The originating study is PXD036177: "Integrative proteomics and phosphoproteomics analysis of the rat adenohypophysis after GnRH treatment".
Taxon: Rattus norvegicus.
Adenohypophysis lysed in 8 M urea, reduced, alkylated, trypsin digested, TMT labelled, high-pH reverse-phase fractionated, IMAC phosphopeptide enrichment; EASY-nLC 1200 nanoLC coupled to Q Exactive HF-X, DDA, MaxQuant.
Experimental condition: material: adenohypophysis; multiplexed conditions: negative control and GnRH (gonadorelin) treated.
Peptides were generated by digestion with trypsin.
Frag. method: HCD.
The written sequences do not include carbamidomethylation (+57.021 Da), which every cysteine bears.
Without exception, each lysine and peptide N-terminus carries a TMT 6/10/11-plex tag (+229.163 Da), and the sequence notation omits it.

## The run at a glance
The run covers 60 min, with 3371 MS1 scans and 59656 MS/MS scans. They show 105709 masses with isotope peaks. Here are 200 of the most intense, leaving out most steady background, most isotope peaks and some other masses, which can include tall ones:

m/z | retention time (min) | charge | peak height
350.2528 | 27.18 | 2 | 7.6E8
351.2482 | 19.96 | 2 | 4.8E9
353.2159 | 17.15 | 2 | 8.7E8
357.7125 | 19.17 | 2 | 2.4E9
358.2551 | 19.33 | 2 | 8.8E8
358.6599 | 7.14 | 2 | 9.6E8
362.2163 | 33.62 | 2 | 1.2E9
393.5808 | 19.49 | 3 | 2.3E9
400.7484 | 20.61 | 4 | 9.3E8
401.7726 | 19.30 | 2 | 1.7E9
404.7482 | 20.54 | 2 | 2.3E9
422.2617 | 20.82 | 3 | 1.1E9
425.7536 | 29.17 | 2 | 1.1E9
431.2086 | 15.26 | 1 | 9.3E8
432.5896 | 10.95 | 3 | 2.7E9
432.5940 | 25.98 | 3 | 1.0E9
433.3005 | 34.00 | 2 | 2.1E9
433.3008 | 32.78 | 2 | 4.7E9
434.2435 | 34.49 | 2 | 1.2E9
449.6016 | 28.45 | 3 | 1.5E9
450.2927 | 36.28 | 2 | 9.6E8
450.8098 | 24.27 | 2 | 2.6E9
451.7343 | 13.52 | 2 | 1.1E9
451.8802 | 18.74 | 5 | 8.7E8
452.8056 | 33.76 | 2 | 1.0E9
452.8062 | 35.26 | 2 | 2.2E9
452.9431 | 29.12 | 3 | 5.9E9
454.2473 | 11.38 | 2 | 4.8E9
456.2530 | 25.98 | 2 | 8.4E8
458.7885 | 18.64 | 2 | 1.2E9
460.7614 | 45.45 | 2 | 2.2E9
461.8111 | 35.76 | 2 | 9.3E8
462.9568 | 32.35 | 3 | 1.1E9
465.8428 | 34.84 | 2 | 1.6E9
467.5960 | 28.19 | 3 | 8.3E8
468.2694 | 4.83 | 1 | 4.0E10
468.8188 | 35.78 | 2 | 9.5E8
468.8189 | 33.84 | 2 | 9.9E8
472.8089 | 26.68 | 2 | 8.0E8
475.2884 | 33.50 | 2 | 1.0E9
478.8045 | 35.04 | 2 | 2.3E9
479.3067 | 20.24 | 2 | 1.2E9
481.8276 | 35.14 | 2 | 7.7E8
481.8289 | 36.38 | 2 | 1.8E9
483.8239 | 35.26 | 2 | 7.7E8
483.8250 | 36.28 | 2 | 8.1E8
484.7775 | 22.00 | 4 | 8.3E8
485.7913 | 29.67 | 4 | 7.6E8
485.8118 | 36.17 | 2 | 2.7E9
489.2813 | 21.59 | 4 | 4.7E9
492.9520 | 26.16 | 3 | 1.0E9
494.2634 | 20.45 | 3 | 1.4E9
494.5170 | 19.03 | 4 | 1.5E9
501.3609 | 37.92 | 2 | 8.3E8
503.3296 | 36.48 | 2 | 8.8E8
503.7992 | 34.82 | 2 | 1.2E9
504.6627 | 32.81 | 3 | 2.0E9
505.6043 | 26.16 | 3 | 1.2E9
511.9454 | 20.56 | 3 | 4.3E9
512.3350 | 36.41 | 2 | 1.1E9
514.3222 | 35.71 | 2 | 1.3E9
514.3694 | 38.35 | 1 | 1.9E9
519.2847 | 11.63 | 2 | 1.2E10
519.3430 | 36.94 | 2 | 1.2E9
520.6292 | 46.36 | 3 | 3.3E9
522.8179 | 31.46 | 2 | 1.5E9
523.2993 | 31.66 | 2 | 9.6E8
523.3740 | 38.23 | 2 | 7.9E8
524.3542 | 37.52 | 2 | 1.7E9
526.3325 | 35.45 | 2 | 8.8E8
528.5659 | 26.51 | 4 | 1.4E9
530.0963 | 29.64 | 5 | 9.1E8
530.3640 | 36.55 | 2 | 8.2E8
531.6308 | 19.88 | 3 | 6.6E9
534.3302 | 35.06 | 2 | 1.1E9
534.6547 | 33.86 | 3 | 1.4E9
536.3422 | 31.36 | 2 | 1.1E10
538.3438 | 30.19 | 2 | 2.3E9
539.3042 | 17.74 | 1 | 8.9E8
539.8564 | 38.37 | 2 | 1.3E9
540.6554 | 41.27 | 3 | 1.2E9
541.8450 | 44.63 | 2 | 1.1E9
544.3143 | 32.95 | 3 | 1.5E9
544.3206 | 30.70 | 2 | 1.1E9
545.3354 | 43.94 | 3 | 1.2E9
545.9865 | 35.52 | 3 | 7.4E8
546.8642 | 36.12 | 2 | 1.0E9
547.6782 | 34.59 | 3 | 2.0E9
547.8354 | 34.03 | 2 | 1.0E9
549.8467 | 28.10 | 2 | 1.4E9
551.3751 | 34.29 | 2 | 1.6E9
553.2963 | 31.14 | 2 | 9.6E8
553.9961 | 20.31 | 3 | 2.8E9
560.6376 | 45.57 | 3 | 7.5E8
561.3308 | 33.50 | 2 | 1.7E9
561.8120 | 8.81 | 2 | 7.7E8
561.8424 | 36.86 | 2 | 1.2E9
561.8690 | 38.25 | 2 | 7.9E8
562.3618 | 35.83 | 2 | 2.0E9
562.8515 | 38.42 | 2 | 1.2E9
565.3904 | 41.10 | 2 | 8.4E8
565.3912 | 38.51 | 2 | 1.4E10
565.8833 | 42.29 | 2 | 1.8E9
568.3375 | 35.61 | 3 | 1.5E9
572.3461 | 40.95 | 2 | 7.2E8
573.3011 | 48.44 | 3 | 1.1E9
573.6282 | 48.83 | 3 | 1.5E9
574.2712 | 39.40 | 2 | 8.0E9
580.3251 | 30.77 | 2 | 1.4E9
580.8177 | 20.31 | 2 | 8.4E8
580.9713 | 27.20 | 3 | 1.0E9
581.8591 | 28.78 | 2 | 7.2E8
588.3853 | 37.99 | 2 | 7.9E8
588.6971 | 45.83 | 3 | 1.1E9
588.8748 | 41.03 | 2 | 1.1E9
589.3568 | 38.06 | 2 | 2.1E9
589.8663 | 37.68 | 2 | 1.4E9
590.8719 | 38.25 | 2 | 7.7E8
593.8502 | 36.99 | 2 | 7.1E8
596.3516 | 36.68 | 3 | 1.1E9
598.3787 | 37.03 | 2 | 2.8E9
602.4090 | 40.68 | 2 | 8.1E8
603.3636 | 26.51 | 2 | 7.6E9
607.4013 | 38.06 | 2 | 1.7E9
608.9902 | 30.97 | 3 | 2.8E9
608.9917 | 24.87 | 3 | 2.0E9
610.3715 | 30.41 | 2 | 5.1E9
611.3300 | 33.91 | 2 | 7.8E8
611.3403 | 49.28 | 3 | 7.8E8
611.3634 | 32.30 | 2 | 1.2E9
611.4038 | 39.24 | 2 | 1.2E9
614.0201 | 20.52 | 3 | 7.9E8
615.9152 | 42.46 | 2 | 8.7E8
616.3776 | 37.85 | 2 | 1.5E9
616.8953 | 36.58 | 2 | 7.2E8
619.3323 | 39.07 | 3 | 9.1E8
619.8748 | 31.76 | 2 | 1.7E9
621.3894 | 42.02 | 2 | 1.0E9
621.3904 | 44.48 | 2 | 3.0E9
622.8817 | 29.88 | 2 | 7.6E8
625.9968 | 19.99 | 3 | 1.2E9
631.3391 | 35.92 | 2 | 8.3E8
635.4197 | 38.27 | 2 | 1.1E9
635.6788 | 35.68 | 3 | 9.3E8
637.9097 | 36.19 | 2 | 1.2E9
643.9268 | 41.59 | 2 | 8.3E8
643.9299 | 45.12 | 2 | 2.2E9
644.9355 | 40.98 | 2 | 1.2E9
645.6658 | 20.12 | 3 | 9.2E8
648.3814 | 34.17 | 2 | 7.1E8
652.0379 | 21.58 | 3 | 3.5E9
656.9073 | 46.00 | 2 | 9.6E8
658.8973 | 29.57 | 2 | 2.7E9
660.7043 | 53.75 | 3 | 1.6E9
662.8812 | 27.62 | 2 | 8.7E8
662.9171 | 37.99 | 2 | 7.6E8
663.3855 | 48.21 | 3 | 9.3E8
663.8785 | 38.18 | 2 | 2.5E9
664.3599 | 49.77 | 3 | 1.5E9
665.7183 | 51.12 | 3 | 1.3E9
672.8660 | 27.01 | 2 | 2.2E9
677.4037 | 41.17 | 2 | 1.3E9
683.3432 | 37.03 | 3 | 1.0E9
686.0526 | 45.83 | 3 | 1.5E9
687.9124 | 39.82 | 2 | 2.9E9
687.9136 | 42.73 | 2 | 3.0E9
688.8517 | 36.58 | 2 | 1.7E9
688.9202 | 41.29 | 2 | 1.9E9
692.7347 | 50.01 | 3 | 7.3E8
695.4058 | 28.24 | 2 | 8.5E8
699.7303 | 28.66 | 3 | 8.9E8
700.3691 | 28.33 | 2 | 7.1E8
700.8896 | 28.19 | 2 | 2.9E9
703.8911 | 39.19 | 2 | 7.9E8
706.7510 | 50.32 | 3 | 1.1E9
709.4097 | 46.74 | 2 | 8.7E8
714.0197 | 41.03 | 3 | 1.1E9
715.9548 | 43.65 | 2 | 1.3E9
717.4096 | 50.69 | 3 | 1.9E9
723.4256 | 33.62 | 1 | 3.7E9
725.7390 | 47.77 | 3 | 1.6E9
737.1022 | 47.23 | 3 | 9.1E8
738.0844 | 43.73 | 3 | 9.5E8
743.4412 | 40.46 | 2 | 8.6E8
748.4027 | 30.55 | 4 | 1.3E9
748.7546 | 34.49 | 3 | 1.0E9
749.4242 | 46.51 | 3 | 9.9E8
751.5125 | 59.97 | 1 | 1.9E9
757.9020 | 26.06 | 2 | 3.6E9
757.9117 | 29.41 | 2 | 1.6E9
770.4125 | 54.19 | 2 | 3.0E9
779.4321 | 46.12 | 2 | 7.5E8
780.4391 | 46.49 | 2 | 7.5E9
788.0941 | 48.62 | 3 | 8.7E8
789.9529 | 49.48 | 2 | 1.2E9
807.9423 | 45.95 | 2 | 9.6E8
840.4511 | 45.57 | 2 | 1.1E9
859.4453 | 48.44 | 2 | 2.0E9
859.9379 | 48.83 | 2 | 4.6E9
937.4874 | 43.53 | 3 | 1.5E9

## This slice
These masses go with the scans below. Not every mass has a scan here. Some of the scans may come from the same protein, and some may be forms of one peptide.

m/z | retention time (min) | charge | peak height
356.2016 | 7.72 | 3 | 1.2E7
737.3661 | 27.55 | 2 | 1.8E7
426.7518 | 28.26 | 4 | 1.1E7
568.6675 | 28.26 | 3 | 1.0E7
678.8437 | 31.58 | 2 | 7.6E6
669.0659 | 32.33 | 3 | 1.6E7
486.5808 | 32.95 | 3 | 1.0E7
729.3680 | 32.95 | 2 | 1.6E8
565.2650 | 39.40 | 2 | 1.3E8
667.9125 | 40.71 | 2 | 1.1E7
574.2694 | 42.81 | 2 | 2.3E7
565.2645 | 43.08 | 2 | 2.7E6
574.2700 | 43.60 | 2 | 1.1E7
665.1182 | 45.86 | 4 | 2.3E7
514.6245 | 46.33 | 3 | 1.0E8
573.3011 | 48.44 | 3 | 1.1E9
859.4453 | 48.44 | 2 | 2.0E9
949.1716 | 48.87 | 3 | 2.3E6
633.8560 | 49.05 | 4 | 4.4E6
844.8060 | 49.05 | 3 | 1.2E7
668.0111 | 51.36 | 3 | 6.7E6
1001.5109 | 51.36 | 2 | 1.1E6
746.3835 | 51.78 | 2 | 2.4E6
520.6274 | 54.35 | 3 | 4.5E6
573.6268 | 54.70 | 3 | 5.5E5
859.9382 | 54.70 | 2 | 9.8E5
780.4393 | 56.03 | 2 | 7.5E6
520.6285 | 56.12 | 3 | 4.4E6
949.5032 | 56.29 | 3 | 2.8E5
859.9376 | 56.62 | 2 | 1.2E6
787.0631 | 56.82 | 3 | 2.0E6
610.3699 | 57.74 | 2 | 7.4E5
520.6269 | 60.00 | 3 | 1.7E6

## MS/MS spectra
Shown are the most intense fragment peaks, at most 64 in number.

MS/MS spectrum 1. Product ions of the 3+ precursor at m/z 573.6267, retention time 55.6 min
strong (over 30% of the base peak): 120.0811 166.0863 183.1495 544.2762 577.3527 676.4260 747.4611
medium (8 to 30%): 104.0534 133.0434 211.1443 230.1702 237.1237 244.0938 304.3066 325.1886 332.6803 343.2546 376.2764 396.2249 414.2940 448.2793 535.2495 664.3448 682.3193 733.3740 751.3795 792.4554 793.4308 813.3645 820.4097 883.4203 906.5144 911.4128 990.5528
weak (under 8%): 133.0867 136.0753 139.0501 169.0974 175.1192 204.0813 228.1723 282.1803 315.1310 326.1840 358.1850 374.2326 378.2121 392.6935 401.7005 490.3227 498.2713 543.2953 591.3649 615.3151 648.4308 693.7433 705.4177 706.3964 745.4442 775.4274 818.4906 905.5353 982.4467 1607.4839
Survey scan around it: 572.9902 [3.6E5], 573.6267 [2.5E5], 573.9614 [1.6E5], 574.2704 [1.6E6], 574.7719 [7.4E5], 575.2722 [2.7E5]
Potential peptides:
1. IFTN(deam)SLMFGTSDR	0.98
What each peak is: {"104.0534": "immonium M", "120.0811": "immonium F", "175.1192": "y1", "230.1702": "cleaved tag", "343.2546": "b1", "490.3227": "b2", "535.2495": "y5", "591.3649": "b3", "682.3193": "y6", "706.3964": "b4", "775.4274": "b5-H2O", "793.4308": "b5", "813.3645": "y7", "906.5144": "b6"}

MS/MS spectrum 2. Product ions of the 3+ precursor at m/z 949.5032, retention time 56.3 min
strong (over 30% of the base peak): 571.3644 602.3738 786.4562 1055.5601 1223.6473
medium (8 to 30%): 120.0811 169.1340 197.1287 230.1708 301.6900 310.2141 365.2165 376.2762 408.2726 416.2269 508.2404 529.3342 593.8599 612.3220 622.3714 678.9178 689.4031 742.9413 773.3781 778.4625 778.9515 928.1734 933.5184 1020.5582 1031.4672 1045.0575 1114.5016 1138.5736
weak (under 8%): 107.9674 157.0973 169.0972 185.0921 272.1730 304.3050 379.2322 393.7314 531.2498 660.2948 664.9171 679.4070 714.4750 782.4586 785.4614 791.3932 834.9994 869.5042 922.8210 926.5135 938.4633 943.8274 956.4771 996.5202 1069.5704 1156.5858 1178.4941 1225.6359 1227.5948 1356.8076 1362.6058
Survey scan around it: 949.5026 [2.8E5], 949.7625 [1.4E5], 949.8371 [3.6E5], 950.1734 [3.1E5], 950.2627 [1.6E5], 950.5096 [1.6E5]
Potential peptides:
1. LKDLEEGIQALM(ox)Q(deam)ELEDGSPR	0.95
What each peak is: {"230.1708": "cleaved tag", "272.1730": "y2", "408.2726": "b3^2+", "416.2269": "y4", "529.3342": "b5^2+", "531.2498": "y5", "593.8599": "b6^2+", "622.3714": "b7^2+", "660.2948": "y6", "678.9178": "b8^2+", "742.9413": "b9^2+", "773.3781": "y7", "778.4625": "b10^2+", "834.9994": "b11^2+", "928.1734": "parent-CH4SO^3+", "943.8274": "parent-NH3^3+", "1031.4672": "y9", "1114.5016": "y10-CH4SO", "1178.4941": "y10", "1356.8076": "b8", "1362.6058": "y12"}

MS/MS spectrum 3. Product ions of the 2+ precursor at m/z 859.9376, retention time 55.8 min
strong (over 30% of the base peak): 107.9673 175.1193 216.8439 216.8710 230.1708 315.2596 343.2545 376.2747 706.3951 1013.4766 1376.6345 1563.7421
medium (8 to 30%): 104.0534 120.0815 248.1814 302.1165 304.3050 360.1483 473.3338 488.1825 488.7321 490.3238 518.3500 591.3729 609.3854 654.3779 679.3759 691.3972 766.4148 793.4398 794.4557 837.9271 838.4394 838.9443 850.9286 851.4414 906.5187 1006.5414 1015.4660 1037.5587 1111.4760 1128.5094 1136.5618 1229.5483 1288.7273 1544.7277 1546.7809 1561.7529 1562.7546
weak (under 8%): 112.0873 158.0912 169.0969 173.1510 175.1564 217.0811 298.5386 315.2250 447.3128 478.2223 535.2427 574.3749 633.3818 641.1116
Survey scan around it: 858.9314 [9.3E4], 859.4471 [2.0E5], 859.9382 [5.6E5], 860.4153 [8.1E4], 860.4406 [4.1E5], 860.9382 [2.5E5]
Same neutral mass as scan 1, in a different charge state and at about the same time. Shared peaks include scan 1's b1, b2, b3, b4, b5, b6, y1 and y5.
Potential peptides:
1. IFTN(deam)SLMFGTSDR	0.99
What each peak is: {"104.0534": "immonium M", "112.0873": "immonium R-NH3", "120.0815": "immonium F", "158.0912": "y1-NH3", "175.1193": "y1", "217.0811": "int. TN(deam)", "230.1708": "cleaved tag", "315.2596": "a1", "343.2545": "b1", "360.1483": "y3-NH3", "478.2223": "y4", "490.3238": "b2", "535.2427": "y5", "591.3729": "b3", "706.3951": "b4", "793.4398": "b5", "850.9286": "parent-H2O^2+", "906.5187": "b6", "1013.4766": "y9", "1037.5587": "b7", "1111.4760": "y10-NH3", "1128.5094": "y10", "1229.5483": "y11", "1376.6345": "y12", "1544.7277": "b12"}

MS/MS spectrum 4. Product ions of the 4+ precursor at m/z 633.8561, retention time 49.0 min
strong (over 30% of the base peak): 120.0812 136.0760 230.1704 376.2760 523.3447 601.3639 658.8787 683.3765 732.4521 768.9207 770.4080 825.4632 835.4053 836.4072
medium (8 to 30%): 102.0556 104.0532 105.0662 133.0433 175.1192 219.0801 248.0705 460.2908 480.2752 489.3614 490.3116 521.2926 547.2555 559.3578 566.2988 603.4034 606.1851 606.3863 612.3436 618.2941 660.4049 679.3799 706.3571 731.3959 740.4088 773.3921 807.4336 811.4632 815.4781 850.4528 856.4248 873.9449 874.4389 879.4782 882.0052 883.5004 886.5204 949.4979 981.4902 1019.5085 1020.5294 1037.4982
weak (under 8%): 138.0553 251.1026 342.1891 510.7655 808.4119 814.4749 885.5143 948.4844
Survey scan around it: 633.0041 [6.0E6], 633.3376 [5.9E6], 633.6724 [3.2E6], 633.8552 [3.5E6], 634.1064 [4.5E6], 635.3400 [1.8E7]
Potential peptides:
1. SDDALLKN(deam)YGLLSCFK	0.99
What each peak is: {"120.0812": "immonium F", "133.0433": "immonium C(cam)", "136.0760": "immonium Y", "230.1704": "cleaved tag", "248.0705": "int. SC", "342.1891": "y3^2+", "376.2760": "y1", "523.3447": "y2", "547.2555": "b3", "601.3639": "b7^2+", "618.2941": "b4", "658.8787": "b8^2+", "683.3765": "y3", "740.4088": "b9^2+", "768.9207": "b10^2+", "770.4080": "y4", "825.4632": "b11^2+", "882.0052": "b12^2+", "883.5004": "y5"}

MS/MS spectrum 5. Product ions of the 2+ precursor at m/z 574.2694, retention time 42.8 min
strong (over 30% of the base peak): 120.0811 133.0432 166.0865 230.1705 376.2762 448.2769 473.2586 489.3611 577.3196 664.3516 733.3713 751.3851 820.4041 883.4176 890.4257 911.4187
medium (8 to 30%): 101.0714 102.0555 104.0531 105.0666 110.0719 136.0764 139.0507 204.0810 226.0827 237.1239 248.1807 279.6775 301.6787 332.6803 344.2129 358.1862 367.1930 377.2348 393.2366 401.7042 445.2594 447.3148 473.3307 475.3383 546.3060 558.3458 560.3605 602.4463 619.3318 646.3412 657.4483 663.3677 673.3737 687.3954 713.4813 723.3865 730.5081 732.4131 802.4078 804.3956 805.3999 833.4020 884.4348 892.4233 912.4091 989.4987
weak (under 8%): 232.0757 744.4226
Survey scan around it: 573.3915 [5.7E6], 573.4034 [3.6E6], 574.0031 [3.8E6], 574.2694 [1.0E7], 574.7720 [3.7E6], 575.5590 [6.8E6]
Potential peptides:
1. FAESSCAF	0.99
What each peak is: {"102.0555": "immonium E", "120.0811": "immonium F", "133.0432": "immonium C(cam)", "166.0865": "y1", "230.1705": "cleaved tag", "237.1239": "y2", "448.2769": "b2", "577.3196": "b3", "646.3412": "b4-H2O", "664.3516": "b4", "723.3865": "a5", "733.3713": "b5-H2O", "751.3851": "b5", "883.4176": "a6", "911.4187": "b6"}
Looks chimeric with: NTLDCGVQILK (3+, m/z 573.67): y1 376.2762, b2 445.2594, y2 489.3611, b3 558.3458, y3 602.4463, b4 673.3737, y4 730.5081, b5 833.4020, b6 890.4257, b7 989.4987

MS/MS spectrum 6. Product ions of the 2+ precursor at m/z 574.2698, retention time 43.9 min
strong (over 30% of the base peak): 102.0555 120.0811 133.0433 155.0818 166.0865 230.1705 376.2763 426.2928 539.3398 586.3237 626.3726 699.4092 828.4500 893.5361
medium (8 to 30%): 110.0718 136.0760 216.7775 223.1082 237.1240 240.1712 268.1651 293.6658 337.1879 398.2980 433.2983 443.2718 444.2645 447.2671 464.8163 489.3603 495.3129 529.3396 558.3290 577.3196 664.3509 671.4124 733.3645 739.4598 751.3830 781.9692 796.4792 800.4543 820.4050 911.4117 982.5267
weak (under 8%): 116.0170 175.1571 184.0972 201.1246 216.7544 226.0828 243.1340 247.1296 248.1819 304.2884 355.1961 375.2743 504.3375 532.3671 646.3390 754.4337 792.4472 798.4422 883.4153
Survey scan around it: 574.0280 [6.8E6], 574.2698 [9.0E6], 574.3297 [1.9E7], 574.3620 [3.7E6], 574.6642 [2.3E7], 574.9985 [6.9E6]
Same precursor as scan 5. Shared peaks include scan 5's b3, b4, b5, b6, y1 and y2.
Potential peptides:
1. FAESSCAF	0.90
What each peak is: {"102.0555": "immonium E", "120.0811": "immonium F", "133.0433": "immonium C(cam)", "166.0865": "y1", "230.1705": "cleaved tag", "237.1240": "y2", "577.3196": "b3", "646.3390": "b4-H2O", "664.3509": "b4", "751.3830": "b5", "883.4153": "a6", "911.4117": "b6"}

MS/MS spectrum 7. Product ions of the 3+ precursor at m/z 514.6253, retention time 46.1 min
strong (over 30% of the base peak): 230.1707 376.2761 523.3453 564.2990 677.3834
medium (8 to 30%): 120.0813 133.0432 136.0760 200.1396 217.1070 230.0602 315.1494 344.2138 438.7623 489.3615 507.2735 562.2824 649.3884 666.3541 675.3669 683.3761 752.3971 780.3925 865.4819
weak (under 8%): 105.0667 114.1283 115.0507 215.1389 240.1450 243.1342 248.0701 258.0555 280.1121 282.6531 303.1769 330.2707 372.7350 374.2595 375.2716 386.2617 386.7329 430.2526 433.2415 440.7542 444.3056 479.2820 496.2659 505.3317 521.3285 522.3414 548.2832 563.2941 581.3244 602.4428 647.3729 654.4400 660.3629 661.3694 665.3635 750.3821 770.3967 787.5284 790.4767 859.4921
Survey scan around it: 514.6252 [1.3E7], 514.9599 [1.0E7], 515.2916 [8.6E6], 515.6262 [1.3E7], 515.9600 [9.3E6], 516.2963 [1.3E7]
Relative to scan 4, the neutral mass is about 990.54 Da lighter. Shared peaks include scan 4's y1, y2 and y3.
Potential peptides:
1. NYGLLS(-h2o)CFK	0.90
What each peak is: {"120.0813": "immonium F", "133.0432": "immonium C(cam)", "136.0760": "immonium Y", "230.0602": "int. S(-h2o)C", "230.1707": "cleaved tag", "344.2138": "b1", "376.2761": "y1", "433.2415": "y5^2+", "479.2820": "a2", "505.3317": "y2-H2O", "507.2735": "b2", "523.3453": "y2", "564.2990": "b3", "649.3884": "a4", "660.3629": "b4-NH3", "665.3635": "y3-H2O", "666.3541": "y3-NH3", "677.3834": "b4", "683.3761": "y3", "752.3971": "y4", "859.4921": "b6", "865.4819": "y5"}

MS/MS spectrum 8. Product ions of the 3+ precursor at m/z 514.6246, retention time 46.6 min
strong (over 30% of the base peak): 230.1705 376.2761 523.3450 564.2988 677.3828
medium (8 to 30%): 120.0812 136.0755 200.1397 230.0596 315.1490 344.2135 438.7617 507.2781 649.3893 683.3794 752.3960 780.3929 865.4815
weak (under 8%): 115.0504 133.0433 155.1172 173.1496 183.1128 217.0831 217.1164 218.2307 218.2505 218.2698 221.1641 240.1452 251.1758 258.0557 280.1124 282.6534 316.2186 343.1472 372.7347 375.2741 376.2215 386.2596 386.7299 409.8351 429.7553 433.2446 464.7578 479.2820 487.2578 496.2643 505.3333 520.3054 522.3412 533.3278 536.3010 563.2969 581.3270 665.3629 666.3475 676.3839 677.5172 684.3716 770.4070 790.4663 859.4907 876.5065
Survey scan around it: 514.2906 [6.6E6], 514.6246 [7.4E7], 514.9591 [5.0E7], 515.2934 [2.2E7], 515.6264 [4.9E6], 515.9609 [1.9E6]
The same precursor as scan 7. Recurring here: that scan's b4, b6, y1, y2, y3, y4, y5 and y5^2+.
Potential peptides:
1. NYGLLS(-h2o)CFK	0.85
2. something else	0.15
What each peak is: {"120.0812": "immonium F", "133.0433": "immonium C(cam)", "136.0755": "immonium Y", "155.1172": "int. LS(-h2o)-CO", "183.1128": "int. LS(-h2o)", "230.0596": "int. S(-h2o)C", "230.1705": "cleaved tag", "316.2186": "a1", "344.2135": "b1", "376.2761": "y1", "433.2446": "y5^2+", "479.2820": "a2", "505.3333": "y2-H2O", "507.2781": "b2", "523.3450": "y2", "536.3010": "a3", "564.2988": "b3", "649.3893": "a4", "665.3629": "y3-H2O", "666.3475": "y3-NH3", "677.3828": "b4", "683.3794": "y3", "752.3960": "y4", "790.4663": "b5", "859.4907": "b6", "865.4815": "y5"}

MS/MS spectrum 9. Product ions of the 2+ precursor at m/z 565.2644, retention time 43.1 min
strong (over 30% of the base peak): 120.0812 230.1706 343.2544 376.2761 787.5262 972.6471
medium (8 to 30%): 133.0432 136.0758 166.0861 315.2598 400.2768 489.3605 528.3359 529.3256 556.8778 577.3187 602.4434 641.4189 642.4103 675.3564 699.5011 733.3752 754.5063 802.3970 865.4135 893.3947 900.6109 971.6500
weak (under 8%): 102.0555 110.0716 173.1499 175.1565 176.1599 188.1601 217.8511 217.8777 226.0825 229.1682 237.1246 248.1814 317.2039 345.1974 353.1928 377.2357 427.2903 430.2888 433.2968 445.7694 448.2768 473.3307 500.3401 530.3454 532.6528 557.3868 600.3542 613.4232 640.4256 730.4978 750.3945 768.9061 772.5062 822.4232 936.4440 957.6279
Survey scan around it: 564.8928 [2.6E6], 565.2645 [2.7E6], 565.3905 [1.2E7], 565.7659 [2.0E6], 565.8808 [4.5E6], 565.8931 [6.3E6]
Potential peptides:
1. FAES(-h2o)SCAF	0.25
2. FAESS(-h2o)CAF	0.15
3. something else	0.60
The doubt is over which residue is modified.
What each peak is for the leading candidate: {"102.0555": "immonium E", "120.0812": "immonium F", "133.0432": "immonium C(cam)", "166.0861": "y1", "230.1706": "cleaved tag", "237.1246": "y2", "377.2357": "b1", "448.2768": "b2", "577.3187": "b3", "733.3752": "b5", "865.4135": "a6", "893.3947": "b6"}

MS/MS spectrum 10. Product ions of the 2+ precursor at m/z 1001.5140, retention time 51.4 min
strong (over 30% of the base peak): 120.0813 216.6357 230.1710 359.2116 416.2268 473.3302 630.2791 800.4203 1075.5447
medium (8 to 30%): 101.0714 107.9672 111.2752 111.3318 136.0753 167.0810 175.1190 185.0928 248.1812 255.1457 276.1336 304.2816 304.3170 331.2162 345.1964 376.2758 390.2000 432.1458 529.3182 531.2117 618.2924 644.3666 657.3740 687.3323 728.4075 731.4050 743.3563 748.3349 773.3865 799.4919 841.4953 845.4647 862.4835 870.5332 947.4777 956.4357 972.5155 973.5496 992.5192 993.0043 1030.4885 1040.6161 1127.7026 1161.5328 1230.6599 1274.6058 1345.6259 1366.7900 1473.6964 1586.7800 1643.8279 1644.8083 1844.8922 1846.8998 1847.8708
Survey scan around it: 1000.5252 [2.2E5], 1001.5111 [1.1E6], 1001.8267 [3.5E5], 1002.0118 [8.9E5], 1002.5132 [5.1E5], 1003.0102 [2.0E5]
Potential peptides:
1. EGIQALMQELEDGSPR	0.99
What each peak is: {"101.0714": "immonium Q", "175.1190": "y1", "230.1710": "cleaved tag", "255.1457": "y2-NH3", "331.2162": "a1", "359.2116": "b1", "416.2268": "b2", "529.3182": "b3", "657.3740": "b4", "728.4075": "b5", "773.3865": "y7", "841.4953": "b6", "992.5192": "parent-H2O^2+", "993.0043": "parent-NH3^2+", "1030.4885": "y9", "1161.5328": "y10", "1274.6058": "y11", "1345.6259": "y12", "1473.6964": "y13", "1586.7800": "b12", "1643.8279": "b13"}

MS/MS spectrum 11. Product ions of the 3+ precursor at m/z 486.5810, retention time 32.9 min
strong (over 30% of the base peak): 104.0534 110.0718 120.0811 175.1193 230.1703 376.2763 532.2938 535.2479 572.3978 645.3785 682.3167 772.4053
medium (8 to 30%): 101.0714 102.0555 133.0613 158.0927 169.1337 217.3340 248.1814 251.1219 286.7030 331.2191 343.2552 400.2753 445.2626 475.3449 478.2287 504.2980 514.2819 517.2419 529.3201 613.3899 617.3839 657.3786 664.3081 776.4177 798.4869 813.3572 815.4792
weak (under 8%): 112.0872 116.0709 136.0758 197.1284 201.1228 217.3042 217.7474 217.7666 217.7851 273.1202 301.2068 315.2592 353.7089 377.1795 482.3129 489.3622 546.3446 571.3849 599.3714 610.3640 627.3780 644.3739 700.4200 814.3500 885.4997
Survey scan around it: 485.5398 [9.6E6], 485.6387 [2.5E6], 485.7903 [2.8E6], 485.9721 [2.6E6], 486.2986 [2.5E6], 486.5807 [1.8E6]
Relative to scan 1, the neutral mass is about 261.14 Da lighter. The peaks in common include that scan's y1, y5, y6 and y7. Moved by the same mass: scan 1's b4 to 445.2626 (b2 here), b5 to 532.2938 (b3 here), b6 to 645.3785 (b4 here).
Potential peptides:
1. TNSLMFGTSDR	0.99
What each peak is: {"104.0534": "immonium M", "112.0872": "immonium R-NH3", "120.0811": "immonium F", "158.0927": "y1-NH3", "175.1193": "y1", "201.1228": "int. SL", "230.1703": "cleaved tag", "273.1202": "y2-NH3", "331.2191": "b1", "377.1795": "y3", "445.2626": "b2", "478.2287": "y4", "504.2980": "a3", "514.2819": "b3-H2O", "517.2419": "y5-H2O", "532.2938": "b3", "535.2479": "y5", "617.3839": "a4", "645.3785": "b4", "664.3081": "y6-H2O", "682.3167": "y6", "776.4177": "b5", "813.3572": "y7"}

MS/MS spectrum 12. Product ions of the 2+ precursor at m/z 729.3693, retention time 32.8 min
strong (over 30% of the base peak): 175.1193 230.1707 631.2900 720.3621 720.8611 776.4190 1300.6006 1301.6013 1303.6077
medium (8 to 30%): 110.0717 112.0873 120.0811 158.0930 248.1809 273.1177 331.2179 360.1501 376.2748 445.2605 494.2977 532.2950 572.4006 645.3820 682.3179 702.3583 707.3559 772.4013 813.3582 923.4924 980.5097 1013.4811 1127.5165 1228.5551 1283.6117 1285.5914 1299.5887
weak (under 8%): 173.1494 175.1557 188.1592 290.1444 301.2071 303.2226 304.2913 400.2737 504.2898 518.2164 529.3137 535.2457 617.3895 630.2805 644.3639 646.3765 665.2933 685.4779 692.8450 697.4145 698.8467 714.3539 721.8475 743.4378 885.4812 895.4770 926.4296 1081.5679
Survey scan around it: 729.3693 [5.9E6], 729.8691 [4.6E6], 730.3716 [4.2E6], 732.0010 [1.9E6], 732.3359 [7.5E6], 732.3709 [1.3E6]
Same neutral mass as scan 11, in a different charge state and at about the same time. Shared peaks include scan 11's b2, b3, b4, b5, y1, y5, y6 and y7.
Potential peptides:
1. TNSLMFGTSDR	0.99
What each peak is: {"112.0873": "immonium R-NH3", "120.0811": "immonium F", "158.0930": "y1-NH3", "175.1193": "y1", "230.1707": "cleaved tag", "273.1177": "y2-NH3", "290.1444": "y2", "303.2226": "a1", "331.2179": "b1", "360.1501": "y3-NH3", "445.2605": "b2", "504.2898": "a3", "518.2164": "y5-NH3", "532.2950": "b3", "535.2457": "y5", "645.3820": "b4", "665.2933": "y6-NH3", "682.3179": "y6", "720.3621": "parent-H2O^2+", "720.8611": "parent-NH3^2+", "776.4190": "b5", "813.3582": "y7", "923.4924": "b6", "926.4296": "y8", "980.5097": "b7", "1013.4811": "y9", "1081.5679": "b8", "1127.5165": "y10", "1283.6117": "b10"}

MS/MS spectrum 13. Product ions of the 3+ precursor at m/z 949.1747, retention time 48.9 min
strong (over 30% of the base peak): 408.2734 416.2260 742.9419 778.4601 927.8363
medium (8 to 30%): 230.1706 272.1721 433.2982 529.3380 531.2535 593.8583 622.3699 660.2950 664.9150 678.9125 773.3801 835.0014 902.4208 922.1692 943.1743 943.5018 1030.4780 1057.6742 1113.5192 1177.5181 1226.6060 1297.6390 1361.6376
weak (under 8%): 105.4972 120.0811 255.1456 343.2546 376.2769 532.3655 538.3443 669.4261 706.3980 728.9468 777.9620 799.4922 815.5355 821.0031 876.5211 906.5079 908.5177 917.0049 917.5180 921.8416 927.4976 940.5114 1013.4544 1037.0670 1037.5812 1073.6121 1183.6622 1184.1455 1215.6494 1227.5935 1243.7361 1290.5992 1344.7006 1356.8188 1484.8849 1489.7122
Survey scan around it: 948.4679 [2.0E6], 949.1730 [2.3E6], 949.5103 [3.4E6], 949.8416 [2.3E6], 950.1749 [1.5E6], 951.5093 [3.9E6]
Relative to scan 2, the neutral mass is about 0.99 Da lighter. Recurring here: that scan's b9^2+, b10^2+, b11^2+, y2, y4, y5, y6 and y7. Shifted by that mass: scan 2's y9 to 1030.4780, y10 to 1177.5181, y12 to 1361.6376.
Potential peptides:
1. LKDLEEGIQALM(ox)QELEDGSPR	0.99
What each peak is: {"230.1706": "cleaved tag", "255.1456": "y2-NH3", "272.1721": "y2", "343.2546": "b1", "408.2734": "b3^2+", "416.2260": "y4", "529.3380": "b5^2+", "531.2535": "y5", "593.8583": "b6^2+", "622.3699": "b7^2+", "660.2950": "y6", "678.9125": "b8^2+", "742.9419": "b9^2+", "773.3801": "y7", "778.4601": "b10^2+", "815.5355": "b3", "835.0014": "b11^2+", "902.4208": "y8", "908.5177": "b12^2+", "927.8363": "parent-CH4SO^3+", "943.1743": "parent-H2O^3+", "943.5018": "parent-NH3^3+", "1013.4544": "y9-NH3", "1030.4780": "y9", "1037.0670": "b14^2+", "1057.6742": "b5", "1113.5192": "y10-CH4SO", "1177.5181": "y10", "1215.6494": "b17^2+", "1226.6060": "y11-CH4SO", "1243.7361": "b7", "1290.5992": "y11", "1297.6390": "y12-CH4SO", "1356.8188": "b8", "1361.6376": "y12", "1484.8849": "b9"}

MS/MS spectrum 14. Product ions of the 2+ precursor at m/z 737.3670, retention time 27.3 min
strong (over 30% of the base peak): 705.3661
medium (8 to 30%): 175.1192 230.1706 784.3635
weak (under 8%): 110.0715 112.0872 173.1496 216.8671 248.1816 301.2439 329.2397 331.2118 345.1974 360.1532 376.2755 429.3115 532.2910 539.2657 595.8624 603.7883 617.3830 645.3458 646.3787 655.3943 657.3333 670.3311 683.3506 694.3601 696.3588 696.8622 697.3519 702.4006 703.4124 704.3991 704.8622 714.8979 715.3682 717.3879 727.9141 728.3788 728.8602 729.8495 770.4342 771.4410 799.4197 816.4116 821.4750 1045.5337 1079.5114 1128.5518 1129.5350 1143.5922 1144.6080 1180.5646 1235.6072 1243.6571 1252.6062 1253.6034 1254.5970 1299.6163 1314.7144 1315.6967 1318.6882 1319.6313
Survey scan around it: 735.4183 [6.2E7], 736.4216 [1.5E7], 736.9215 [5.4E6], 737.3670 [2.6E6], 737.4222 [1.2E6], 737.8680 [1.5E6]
Potential peptides: unknown

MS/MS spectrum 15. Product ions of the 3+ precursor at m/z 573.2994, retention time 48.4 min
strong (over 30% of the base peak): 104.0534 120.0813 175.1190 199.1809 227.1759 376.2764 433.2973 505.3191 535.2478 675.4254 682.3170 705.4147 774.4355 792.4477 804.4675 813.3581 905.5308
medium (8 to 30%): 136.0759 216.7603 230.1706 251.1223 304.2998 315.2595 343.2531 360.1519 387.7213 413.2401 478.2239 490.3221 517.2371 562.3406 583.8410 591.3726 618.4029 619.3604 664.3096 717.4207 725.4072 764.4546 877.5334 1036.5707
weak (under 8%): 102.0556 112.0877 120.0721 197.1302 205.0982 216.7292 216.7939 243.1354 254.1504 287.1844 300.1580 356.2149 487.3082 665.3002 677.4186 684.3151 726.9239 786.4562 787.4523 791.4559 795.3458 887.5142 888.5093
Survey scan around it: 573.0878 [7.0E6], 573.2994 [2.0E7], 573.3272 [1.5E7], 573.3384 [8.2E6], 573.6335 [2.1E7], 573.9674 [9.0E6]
Against scan 1, the neutral mass is about 0.98 Da lighter. Shared peaks include that scan's b1, b2, b3, y1, y5, y6 and y7. Shifted by that mass: that scan's b4 to 705.4147, b5 to 792.4477, b6 to 905.5308.
Potential peptides:
1. IFTNSLMFGTSDR	0.99
What each peak is: {"104.0534": "immonium M", "112.0877": "immonium R-NH3", "120.0813": "immonium F", "175.1190": "y1", "205.0982": "int. FG", "230.1706": "cleaved tag", "315.2595": "a1", "343.2531": "b1", "360.1519": "y3-NH3", "478.2239": "y4", "490.3221": "b2", "517.2371": "y5-H2O", "535.2478": "y5", "591.3726": "b3", "664.3096": "y6-H2O", "677.4186": "a4", "682.3170": "y6", "705.4147": "b4", "764.4546": "a5", "774.4355": "b5-H2O", "792.4477": "b5", "795.3458": "y7-H2O", "813.3581": "y7", "877.5334": "a6", "887.5142": "b6-H2O", "888.5093": "b6-NH3", "905.5308": "b6", "1036.5707": "b7"}

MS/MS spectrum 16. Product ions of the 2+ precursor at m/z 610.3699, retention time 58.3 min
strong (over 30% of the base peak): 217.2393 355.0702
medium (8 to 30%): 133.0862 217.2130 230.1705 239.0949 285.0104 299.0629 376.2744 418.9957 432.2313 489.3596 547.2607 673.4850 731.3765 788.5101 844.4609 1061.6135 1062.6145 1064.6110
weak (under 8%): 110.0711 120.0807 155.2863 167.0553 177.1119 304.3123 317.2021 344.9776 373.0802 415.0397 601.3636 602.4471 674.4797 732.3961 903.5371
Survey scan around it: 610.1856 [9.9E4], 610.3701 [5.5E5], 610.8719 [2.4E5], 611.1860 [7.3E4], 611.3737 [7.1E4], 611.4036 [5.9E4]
Potential peptides:
1. SDDALLK	0.99
What each peak is: {"230.1705": "cleaved tag", "317.2021": "b1", "376.2744": "y1", "432.2313": "b2", "489.3596": "y2", "547.2607": "b3", "601.3636": "parent-H2O^2+", "602.4471": "y3", "673.4850": "y4", "731.3765": "b5", "788.5101": "y5", "844.4609": "b6", "903.5371": "y6"}

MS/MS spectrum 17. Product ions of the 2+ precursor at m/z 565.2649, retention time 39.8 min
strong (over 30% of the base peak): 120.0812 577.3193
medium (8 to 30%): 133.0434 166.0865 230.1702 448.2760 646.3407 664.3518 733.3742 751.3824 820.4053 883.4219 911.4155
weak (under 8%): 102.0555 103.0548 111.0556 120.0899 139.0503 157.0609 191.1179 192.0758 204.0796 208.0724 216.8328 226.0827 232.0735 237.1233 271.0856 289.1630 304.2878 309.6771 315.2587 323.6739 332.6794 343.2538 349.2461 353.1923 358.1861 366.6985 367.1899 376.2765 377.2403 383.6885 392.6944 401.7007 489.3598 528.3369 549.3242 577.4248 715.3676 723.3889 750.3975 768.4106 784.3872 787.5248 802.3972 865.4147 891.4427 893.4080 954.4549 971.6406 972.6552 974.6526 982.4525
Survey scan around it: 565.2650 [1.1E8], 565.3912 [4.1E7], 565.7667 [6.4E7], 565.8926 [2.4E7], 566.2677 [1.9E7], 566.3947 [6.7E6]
Compared with scan 5, the neutral mass is about 18.01 Da lighter. Recurring here: that scan's b2, b3, b4, y1 and y2. Moved by the same mass: that scan's b5 to 733.3742, b6 to 893.4080.
Potential peptides:
1. FAESS(-h2o)CAF	0.85
2. something else	0.15
What each peak is: {"102.0555": "immonium E", "120.0812": "immonium F", "133.0434": "immonium C(cam)", "139.0503": "int. SS(-h2o)-H2O", "157.0609": "int. SS(-h2o)", "166.0865": "y1", "204.0796": "int. CA-CO", "230.1702": "cleaved tag", "232.0735": "int. CA", "237.1233": "y2", "349.2461": "a1", "377.2403": "b1", "448.2760": "b2", "549.3242": "a3", "577.3193": "b3", "646.3407": "b4-H2O", "664.3518": "b4", "715.3676": "b5-H2O", "733.3742": "b5", "865.4147": "a6", "893.4080": "b6"}

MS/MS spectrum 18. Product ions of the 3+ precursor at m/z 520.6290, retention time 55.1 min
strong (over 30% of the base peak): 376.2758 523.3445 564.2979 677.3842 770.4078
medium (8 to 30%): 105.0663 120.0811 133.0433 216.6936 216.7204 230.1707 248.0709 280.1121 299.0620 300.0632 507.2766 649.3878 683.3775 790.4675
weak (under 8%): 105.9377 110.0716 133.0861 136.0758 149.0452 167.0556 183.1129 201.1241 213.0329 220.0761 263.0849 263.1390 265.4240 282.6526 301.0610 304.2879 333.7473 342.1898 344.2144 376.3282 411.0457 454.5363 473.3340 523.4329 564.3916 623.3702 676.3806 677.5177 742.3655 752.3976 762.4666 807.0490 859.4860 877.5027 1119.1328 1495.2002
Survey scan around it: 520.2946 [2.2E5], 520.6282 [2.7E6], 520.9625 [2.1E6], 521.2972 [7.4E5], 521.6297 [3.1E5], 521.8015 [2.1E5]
Against scan 7, the neutral mass is about 18.01 Da heavier. Shared peaks include that scan's b1, b2, b3, b4, y1, y2 and y3. Shifted by that mass: that scan's b6 to 877.5027, y4 to 770.4078.
Potential peptides:
1. NYGLLSCFK	0.99
What each peak is: {"120.0811": "immonium F", "133.0433": "immonium C(cam)", "136.0758": "immonium Y", "183.1129": "int. LS-H2O", "201.1241": "int. LS", "220.0761": "int. SC-CO", "230.1707": "cleaved tag", "248.0709": "int. SC", "342.1898": "y3^2+", "344.2144": "b1", "376.2758": "y1", "507.2766": "b2", "523.3445": "y2", "564.2979": "b3", "649.3878": "a4", "677.3842": "b4", "683.3775": "y3", "752.3976": "y4-H2O", "762.4666": "a5", "770.4078": "y4", "790.4675": "b5", "859.4860": "b6-H2O", "877.5027": "b6"}

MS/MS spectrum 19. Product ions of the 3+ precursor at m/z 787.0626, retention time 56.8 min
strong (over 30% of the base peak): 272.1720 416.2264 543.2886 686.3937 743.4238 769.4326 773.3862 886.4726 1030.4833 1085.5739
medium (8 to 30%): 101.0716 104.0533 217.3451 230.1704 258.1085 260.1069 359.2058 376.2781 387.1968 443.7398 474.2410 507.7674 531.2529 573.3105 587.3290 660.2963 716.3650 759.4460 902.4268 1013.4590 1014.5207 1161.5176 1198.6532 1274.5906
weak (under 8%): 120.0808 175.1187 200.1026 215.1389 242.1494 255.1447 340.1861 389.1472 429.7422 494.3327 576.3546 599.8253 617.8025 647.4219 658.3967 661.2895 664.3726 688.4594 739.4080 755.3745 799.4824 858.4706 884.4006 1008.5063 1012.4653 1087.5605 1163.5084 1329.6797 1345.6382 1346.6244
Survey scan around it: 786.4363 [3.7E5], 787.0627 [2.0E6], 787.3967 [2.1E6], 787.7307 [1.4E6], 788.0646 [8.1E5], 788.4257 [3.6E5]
Relative to scan 10, this peptide measures about 357.15 Da heavier. The peaks in common include that scan's y1, y9, y10, y11 and y12. Shifted by that mass: scan 10's b1 to 716.3650 (b4 here), b2 to 773.3862 (b5 here), b3 to 886.4726 (b6 here), b4 to 1014.5207 (b7 here), b5 to 1085.5739 (b8 here).
Potential peptides:
1. DLEEGIQALMQELEDGSPR	0.98
What each peak is: {"101.0716": "immonium Q", "104.0533": "immonium M", "175.1187": "y1", "200.1026": "y4-NH3^2+", "230.1704": "cleaved tag", "242.1494": "int. IQ", "255.1447": "y2-NH3", "258.1085": "int. QE", "260.1069": "int. MQ", "272.1720": "y2", "359.2058": "y3", "387.1968": "y7^2+", "389.1472": "int. MQE", "416.2264": "y4", "531.2529": "y5", "587.3290": "b3", "660.2963": "y6", "716.3650": "b4", "755.3745": "b5-H2O", "773.3862": "b5", "884.4006": "y8-H2O", "886.4726": "b6", "902.4268": "y8", "1012.4653": "y9-H2O", "1013.4590": "y9-NH3", "1014.5207": "b7", "1030.4833": "y9", "1085.5739": "b8", "1161.5176": "y10", "1198.6532": "b9", "1274.5906": "y11", "1329.6797": "b10", "1345.6382": "y12"}

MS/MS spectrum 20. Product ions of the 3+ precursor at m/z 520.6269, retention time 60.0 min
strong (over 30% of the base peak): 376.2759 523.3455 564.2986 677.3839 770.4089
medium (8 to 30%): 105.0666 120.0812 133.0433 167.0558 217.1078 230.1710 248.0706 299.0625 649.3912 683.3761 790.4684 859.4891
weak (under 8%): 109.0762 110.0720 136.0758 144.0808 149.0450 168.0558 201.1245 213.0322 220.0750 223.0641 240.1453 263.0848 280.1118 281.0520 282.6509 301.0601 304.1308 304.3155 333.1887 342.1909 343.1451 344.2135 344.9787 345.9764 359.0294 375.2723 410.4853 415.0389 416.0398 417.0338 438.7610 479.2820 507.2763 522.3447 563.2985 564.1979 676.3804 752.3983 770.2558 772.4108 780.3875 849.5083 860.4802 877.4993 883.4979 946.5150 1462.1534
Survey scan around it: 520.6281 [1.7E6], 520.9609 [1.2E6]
The same precursor as scan 18, but 5 min later. The peaks in common include scan 18's b4, b5, b6, y1, y2, y3, y3^2+ and y4.
Potential peptides:
1. NYGLLSCFK	0.99
What each peak is: {"120.0812": "immonium F", "133.0433": "immonium C(cam)", "136.0758": "immonium Y", "201.1245": "int. LS", "220.0750": "int. SC-CO", "230.1710": "cleaved tag", "248.0706": "int. SC", "342.1909": "y3^2+", "344.2135": "b1", "376.2759": "y1", "479.2820": "a2", "507.2763": "b2", "523.3455": "y2", "564.2986": "b3", "649.3912": "a4", "677.3839": "b4", "683.3761": "y3", "752.3983": "y4-H2O", "770.4089": "y4", "790.4684": "b5", "849.5083": "a6", "859.4891": "b6-H2O", "860.4802": "b6-NH3", "877.4993": "b6", "883.4979": "y5"}

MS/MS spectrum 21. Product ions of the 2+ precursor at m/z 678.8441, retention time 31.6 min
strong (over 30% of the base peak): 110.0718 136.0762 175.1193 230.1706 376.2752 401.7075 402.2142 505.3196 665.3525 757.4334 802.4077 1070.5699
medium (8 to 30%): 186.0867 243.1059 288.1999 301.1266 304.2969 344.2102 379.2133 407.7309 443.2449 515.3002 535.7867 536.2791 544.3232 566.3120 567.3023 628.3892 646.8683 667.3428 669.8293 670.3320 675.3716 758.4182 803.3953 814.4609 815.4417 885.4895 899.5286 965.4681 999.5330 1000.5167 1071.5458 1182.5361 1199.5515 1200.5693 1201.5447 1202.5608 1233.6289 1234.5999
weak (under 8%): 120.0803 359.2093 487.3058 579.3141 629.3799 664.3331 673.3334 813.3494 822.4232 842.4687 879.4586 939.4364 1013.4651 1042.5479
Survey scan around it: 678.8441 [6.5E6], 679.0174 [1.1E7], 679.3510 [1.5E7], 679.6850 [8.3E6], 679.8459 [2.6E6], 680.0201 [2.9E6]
Relative to scan 11, this peptide measures about 101.05 Da lighter. Recurring here: scan 11's y1 and y7. Moved by the same mass: scan 11's b2 to 344.2102 (b1 here), b4 to 544.3232 (b3 here), b5 to 675.3716 (b4 here).
Potential peptides:
1. NSLMFGTSDR	0.70
2. something else	0.30
What each peak is: {"120.0803": "immonium F", "175.1193": "y1", "230.1706": "cleaved tag", "344.2102": "b1", "544.3232": "b3", "669.8293": "parent-H2O^2+", "670.3320": "parent-NH3^2+", "675.3716": "b4", "813.3494": "y7", "822.4232": "b5", "879.4586": "b6", "1013.4651": "y9", "1182.5361": "b9"}

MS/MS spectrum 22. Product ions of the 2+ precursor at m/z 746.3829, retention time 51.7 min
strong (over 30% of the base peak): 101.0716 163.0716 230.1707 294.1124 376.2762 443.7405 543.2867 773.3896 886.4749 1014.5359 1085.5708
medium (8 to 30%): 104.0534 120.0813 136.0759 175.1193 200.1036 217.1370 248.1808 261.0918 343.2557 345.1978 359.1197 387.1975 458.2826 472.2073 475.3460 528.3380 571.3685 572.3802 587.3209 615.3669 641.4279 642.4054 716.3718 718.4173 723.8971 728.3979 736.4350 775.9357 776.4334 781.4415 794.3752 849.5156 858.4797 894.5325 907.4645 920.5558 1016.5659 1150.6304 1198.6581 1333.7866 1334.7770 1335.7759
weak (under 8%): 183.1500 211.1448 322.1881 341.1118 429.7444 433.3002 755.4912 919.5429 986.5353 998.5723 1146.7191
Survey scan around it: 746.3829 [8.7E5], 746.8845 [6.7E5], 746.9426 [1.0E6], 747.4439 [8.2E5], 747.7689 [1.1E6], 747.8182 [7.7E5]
Compared with scan 19, this peptide measures about 867.41 Da lighter. Recurring here: scan 19's b3, b4, b5, b6, b7, b8 and b9.
Potential peptides:
1. DLEEGIQALM(ox)Q	0.99
What each peak is: {"101.0716": "immonium Q", "104.0534": "immonium M", "230.1707": "cleaved tag", "294.1124": "y2", "345.1978": "b1", "458.2826": "b2", "587.3209": "b3", "716.3718": "b4", "773.3896": "b5", "858.4797": "a6", "886.4749": "b6", "986.5353": "a7", "1014.5359": "b7", "1085.5708": "b8", "1198.6581": "b9"}

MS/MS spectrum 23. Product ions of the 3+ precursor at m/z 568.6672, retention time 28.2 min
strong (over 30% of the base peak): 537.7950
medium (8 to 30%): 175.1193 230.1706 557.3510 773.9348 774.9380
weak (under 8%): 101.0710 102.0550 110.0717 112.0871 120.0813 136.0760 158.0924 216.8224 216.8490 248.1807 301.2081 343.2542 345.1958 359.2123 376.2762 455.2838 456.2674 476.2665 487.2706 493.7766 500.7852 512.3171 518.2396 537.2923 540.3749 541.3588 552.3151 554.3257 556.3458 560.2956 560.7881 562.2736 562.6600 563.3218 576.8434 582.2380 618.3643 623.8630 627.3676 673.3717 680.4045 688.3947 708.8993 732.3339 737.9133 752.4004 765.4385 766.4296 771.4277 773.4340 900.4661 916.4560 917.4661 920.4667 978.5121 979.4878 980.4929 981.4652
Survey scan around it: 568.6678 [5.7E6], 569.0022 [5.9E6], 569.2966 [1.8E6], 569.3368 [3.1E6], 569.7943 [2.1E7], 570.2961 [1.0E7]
Potential peptides:
1. DLHKAETYLR	0.99
What each peak is: {"102.0550": "immonium E", "110.0717": "immonium H", "112.0871": "immonium R-NH3", "136.0760": "immonium Y", "158.0924": "y1-NH3", "175.1193": "y1", "230.1706": "cleaved tag", "345.1958": "b1", "512.3171": "b5^2+", "552.3151": "y4", "562.6600": "parent-H2O^3+", "576.8434": "b6^2+", "618.3643": "b7-H2O^2+", "623.8630": "y8^2+", "627.3676": "b7^2+", "680.4045": "y9^2+", "708.8993": "b8^2+", "752.4004": "y6", "765.4385": "b9^2+"}

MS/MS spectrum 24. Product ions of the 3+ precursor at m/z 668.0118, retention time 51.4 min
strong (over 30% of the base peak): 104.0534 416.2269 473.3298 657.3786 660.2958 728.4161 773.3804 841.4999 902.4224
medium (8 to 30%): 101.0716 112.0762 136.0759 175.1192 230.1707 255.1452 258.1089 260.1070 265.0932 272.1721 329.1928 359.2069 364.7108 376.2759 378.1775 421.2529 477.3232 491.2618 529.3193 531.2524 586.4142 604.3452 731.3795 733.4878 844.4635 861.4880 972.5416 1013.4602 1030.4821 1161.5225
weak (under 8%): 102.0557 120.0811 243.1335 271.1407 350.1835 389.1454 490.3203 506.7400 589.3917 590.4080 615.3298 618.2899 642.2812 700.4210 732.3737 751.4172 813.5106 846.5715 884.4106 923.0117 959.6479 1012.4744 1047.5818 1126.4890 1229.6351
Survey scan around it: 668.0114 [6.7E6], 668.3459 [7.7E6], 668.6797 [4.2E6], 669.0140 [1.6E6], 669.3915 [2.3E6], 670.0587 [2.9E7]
Same neutral mass as scan 10, at another charge and at about the same time. Shared peaks include that scan's b3, b4, b5, b6, y1, y7, y9 and y10.
Potential peptides:
1. EGIQALMQELEDGSPR	0.99
What each peak is: {"101.0716": "immonium Q", "102.0557": "immonium E", "104.0534": "immonium M", "175.1192": "y1", "230.1707": "cleaved tag", "243.1335": "int. EL", "255.1452": "y2-NH3", "258.1089": "int. QE", "260.1070": "int. MQ", "272.1721": "y2", "506.7400": "y9-H2O^2+", "529.3193": "b3", "531.2524": "y5", "642.2812": "y6-H2O", "657.3786": "b4", "660.2958": "y6", "700.4210": "a5", "728.4161": "b5", "773.3804": "y7", "841.4999": "b6", "884.4106": "y8-H2O", "902.4224": "y8", "972.5416": "b7", "1012.4744": "y9-H2O", "1013.4602": "y9-NH3", "1030.4821": "y9", "1161.5225": "y10", "1229.6351": "b9"}

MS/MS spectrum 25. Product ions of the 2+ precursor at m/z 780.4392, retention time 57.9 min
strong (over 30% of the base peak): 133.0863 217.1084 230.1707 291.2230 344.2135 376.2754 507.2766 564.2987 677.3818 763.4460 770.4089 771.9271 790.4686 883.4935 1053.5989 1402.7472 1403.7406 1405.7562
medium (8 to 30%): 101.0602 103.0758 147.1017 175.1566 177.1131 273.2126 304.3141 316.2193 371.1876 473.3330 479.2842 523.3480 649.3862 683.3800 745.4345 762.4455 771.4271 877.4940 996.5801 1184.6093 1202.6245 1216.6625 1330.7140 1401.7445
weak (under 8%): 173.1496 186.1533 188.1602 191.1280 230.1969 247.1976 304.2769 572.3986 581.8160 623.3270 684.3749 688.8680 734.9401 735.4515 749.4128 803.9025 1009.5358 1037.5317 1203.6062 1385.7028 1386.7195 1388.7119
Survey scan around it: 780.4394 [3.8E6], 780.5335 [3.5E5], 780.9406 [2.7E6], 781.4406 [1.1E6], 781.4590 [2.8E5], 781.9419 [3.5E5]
The same neutral mass as scan 18, in a different charge state, but 3 min later. The peaks in common include that scan's b3, b4, b5, b6, y1, y2, y3 and y4.
Potential peptides:
1. NYGLLSCFK	0.99
What each peak is: {"230.1707": "cleaved tag", "316.2193": "a1", "344.2135": "b1", "376.2754": "y1", "479.2842": "a2", "507.2766": "b2", "523.3480": "y2", "564.2987": "b3", "649.3862": "a4", "677.3818": "b4", "683.3800": "y3", "770.4089": "y4", "771.4271": "parent-H2O^2+", "771.9271": "parent-NH3^2+", "790.4686": "b5", "877.4940": "b6", "883.4935": "y5", "996.5801": "y6", "1009.5358": "a7", "1037.5317": "b7", "1053.5989": "y7", "1184.6093": "b8", "1216.6625": "y8"}

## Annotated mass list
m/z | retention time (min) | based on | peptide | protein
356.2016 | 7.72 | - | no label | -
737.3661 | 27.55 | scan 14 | no label | -
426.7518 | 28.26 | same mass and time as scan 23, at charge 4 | DLHKAETYLR | Gh1
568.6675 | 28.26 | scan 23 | DLHKAETYLR | Gh1
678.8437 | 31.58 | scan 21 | NSLMFGTSDR (uncertain) | Gh1, if the peptide is right
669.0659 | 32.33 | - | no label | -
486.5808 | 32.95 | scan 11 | TNSLMFGTSDR | Gh1
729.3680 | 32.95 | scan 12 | TNSLMFGTSDR | Gh1
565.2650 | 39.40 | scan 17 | FAESS(-h2o)CAF | Gh1
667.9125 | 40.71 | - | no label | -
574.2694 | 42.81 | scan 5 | FAESSCAF | Gh1
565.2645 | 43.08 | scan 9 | FAES(-h2o)SCAF (only a guess) | Gh1, if the peptide is right
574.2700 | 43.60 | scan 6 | FAESSCAF | Gh1
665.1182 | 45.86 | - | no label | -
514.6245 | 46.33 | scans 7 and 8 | NYGLLS(-h2o)CFK | Gh1
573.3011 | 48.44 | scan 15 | IFTNSLMFGTSDR | Gh1
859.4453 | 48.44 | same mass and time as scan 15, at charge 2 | IFTNSLMFGTSDR | Gh1
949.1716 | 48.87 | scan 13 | LKDLEEGIQALM(ox)QELEDGSPR | Gh1
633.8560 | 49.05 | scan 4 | SDDALLKN(deam)YGLLSCFK | Gh1
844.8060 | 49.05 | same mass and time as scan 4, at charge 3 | SDDALLKN(deam)YGLLSCFK | Gh1
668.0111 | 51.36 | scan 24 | EGIQALMQELEDGSPR | Gh1
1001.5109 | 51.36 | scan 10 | EGIQALMQELEDGSPR | Gh1
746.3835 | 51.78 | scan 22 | DLEEGIQALM(ox)Q | Gh1
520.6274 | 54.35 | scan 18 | NYGLLSCFK | Gh1
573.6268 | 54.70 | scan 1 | IFTN(deam)SLMFGTSDR | Gh1
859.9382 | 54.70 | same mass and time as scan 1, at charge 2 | IFTN(deam)SLMFGTSDR | Gh1
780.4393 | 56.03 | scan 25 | NYGLLSCFK | Gh1
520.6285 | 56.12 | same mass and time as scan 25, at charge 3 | NYGLLSCFK | Gh1
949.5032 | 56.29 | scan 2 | LKDLEEGIQALM(ox)Q(deam)ELEDGSPR | Gh1
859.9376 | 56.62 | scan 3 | IFTN(deam)SLMFGTSDR | Gh1
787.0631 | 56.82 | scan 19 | DLEEGIQALMQELEDGSPR | Gh1
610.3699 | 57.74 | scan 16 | SDDALLK | Gh1
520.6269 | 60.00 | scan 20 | NYGLLSCFK | Gh1

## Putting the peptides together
- Scans 1, 2, 3, 4, 5, 6, 7, 8, 10, 11, 12, 13, 15, 16, 17, 18, 19, 20, 22, 23, 24 and 25: 11 peptides of Somatotropin (Gh1, P01244). These scans cover residues 121-133, 138-158, 176-191, 193-202 and 209-216 of its 216 residues. Scans 9 and 21 may belong here too.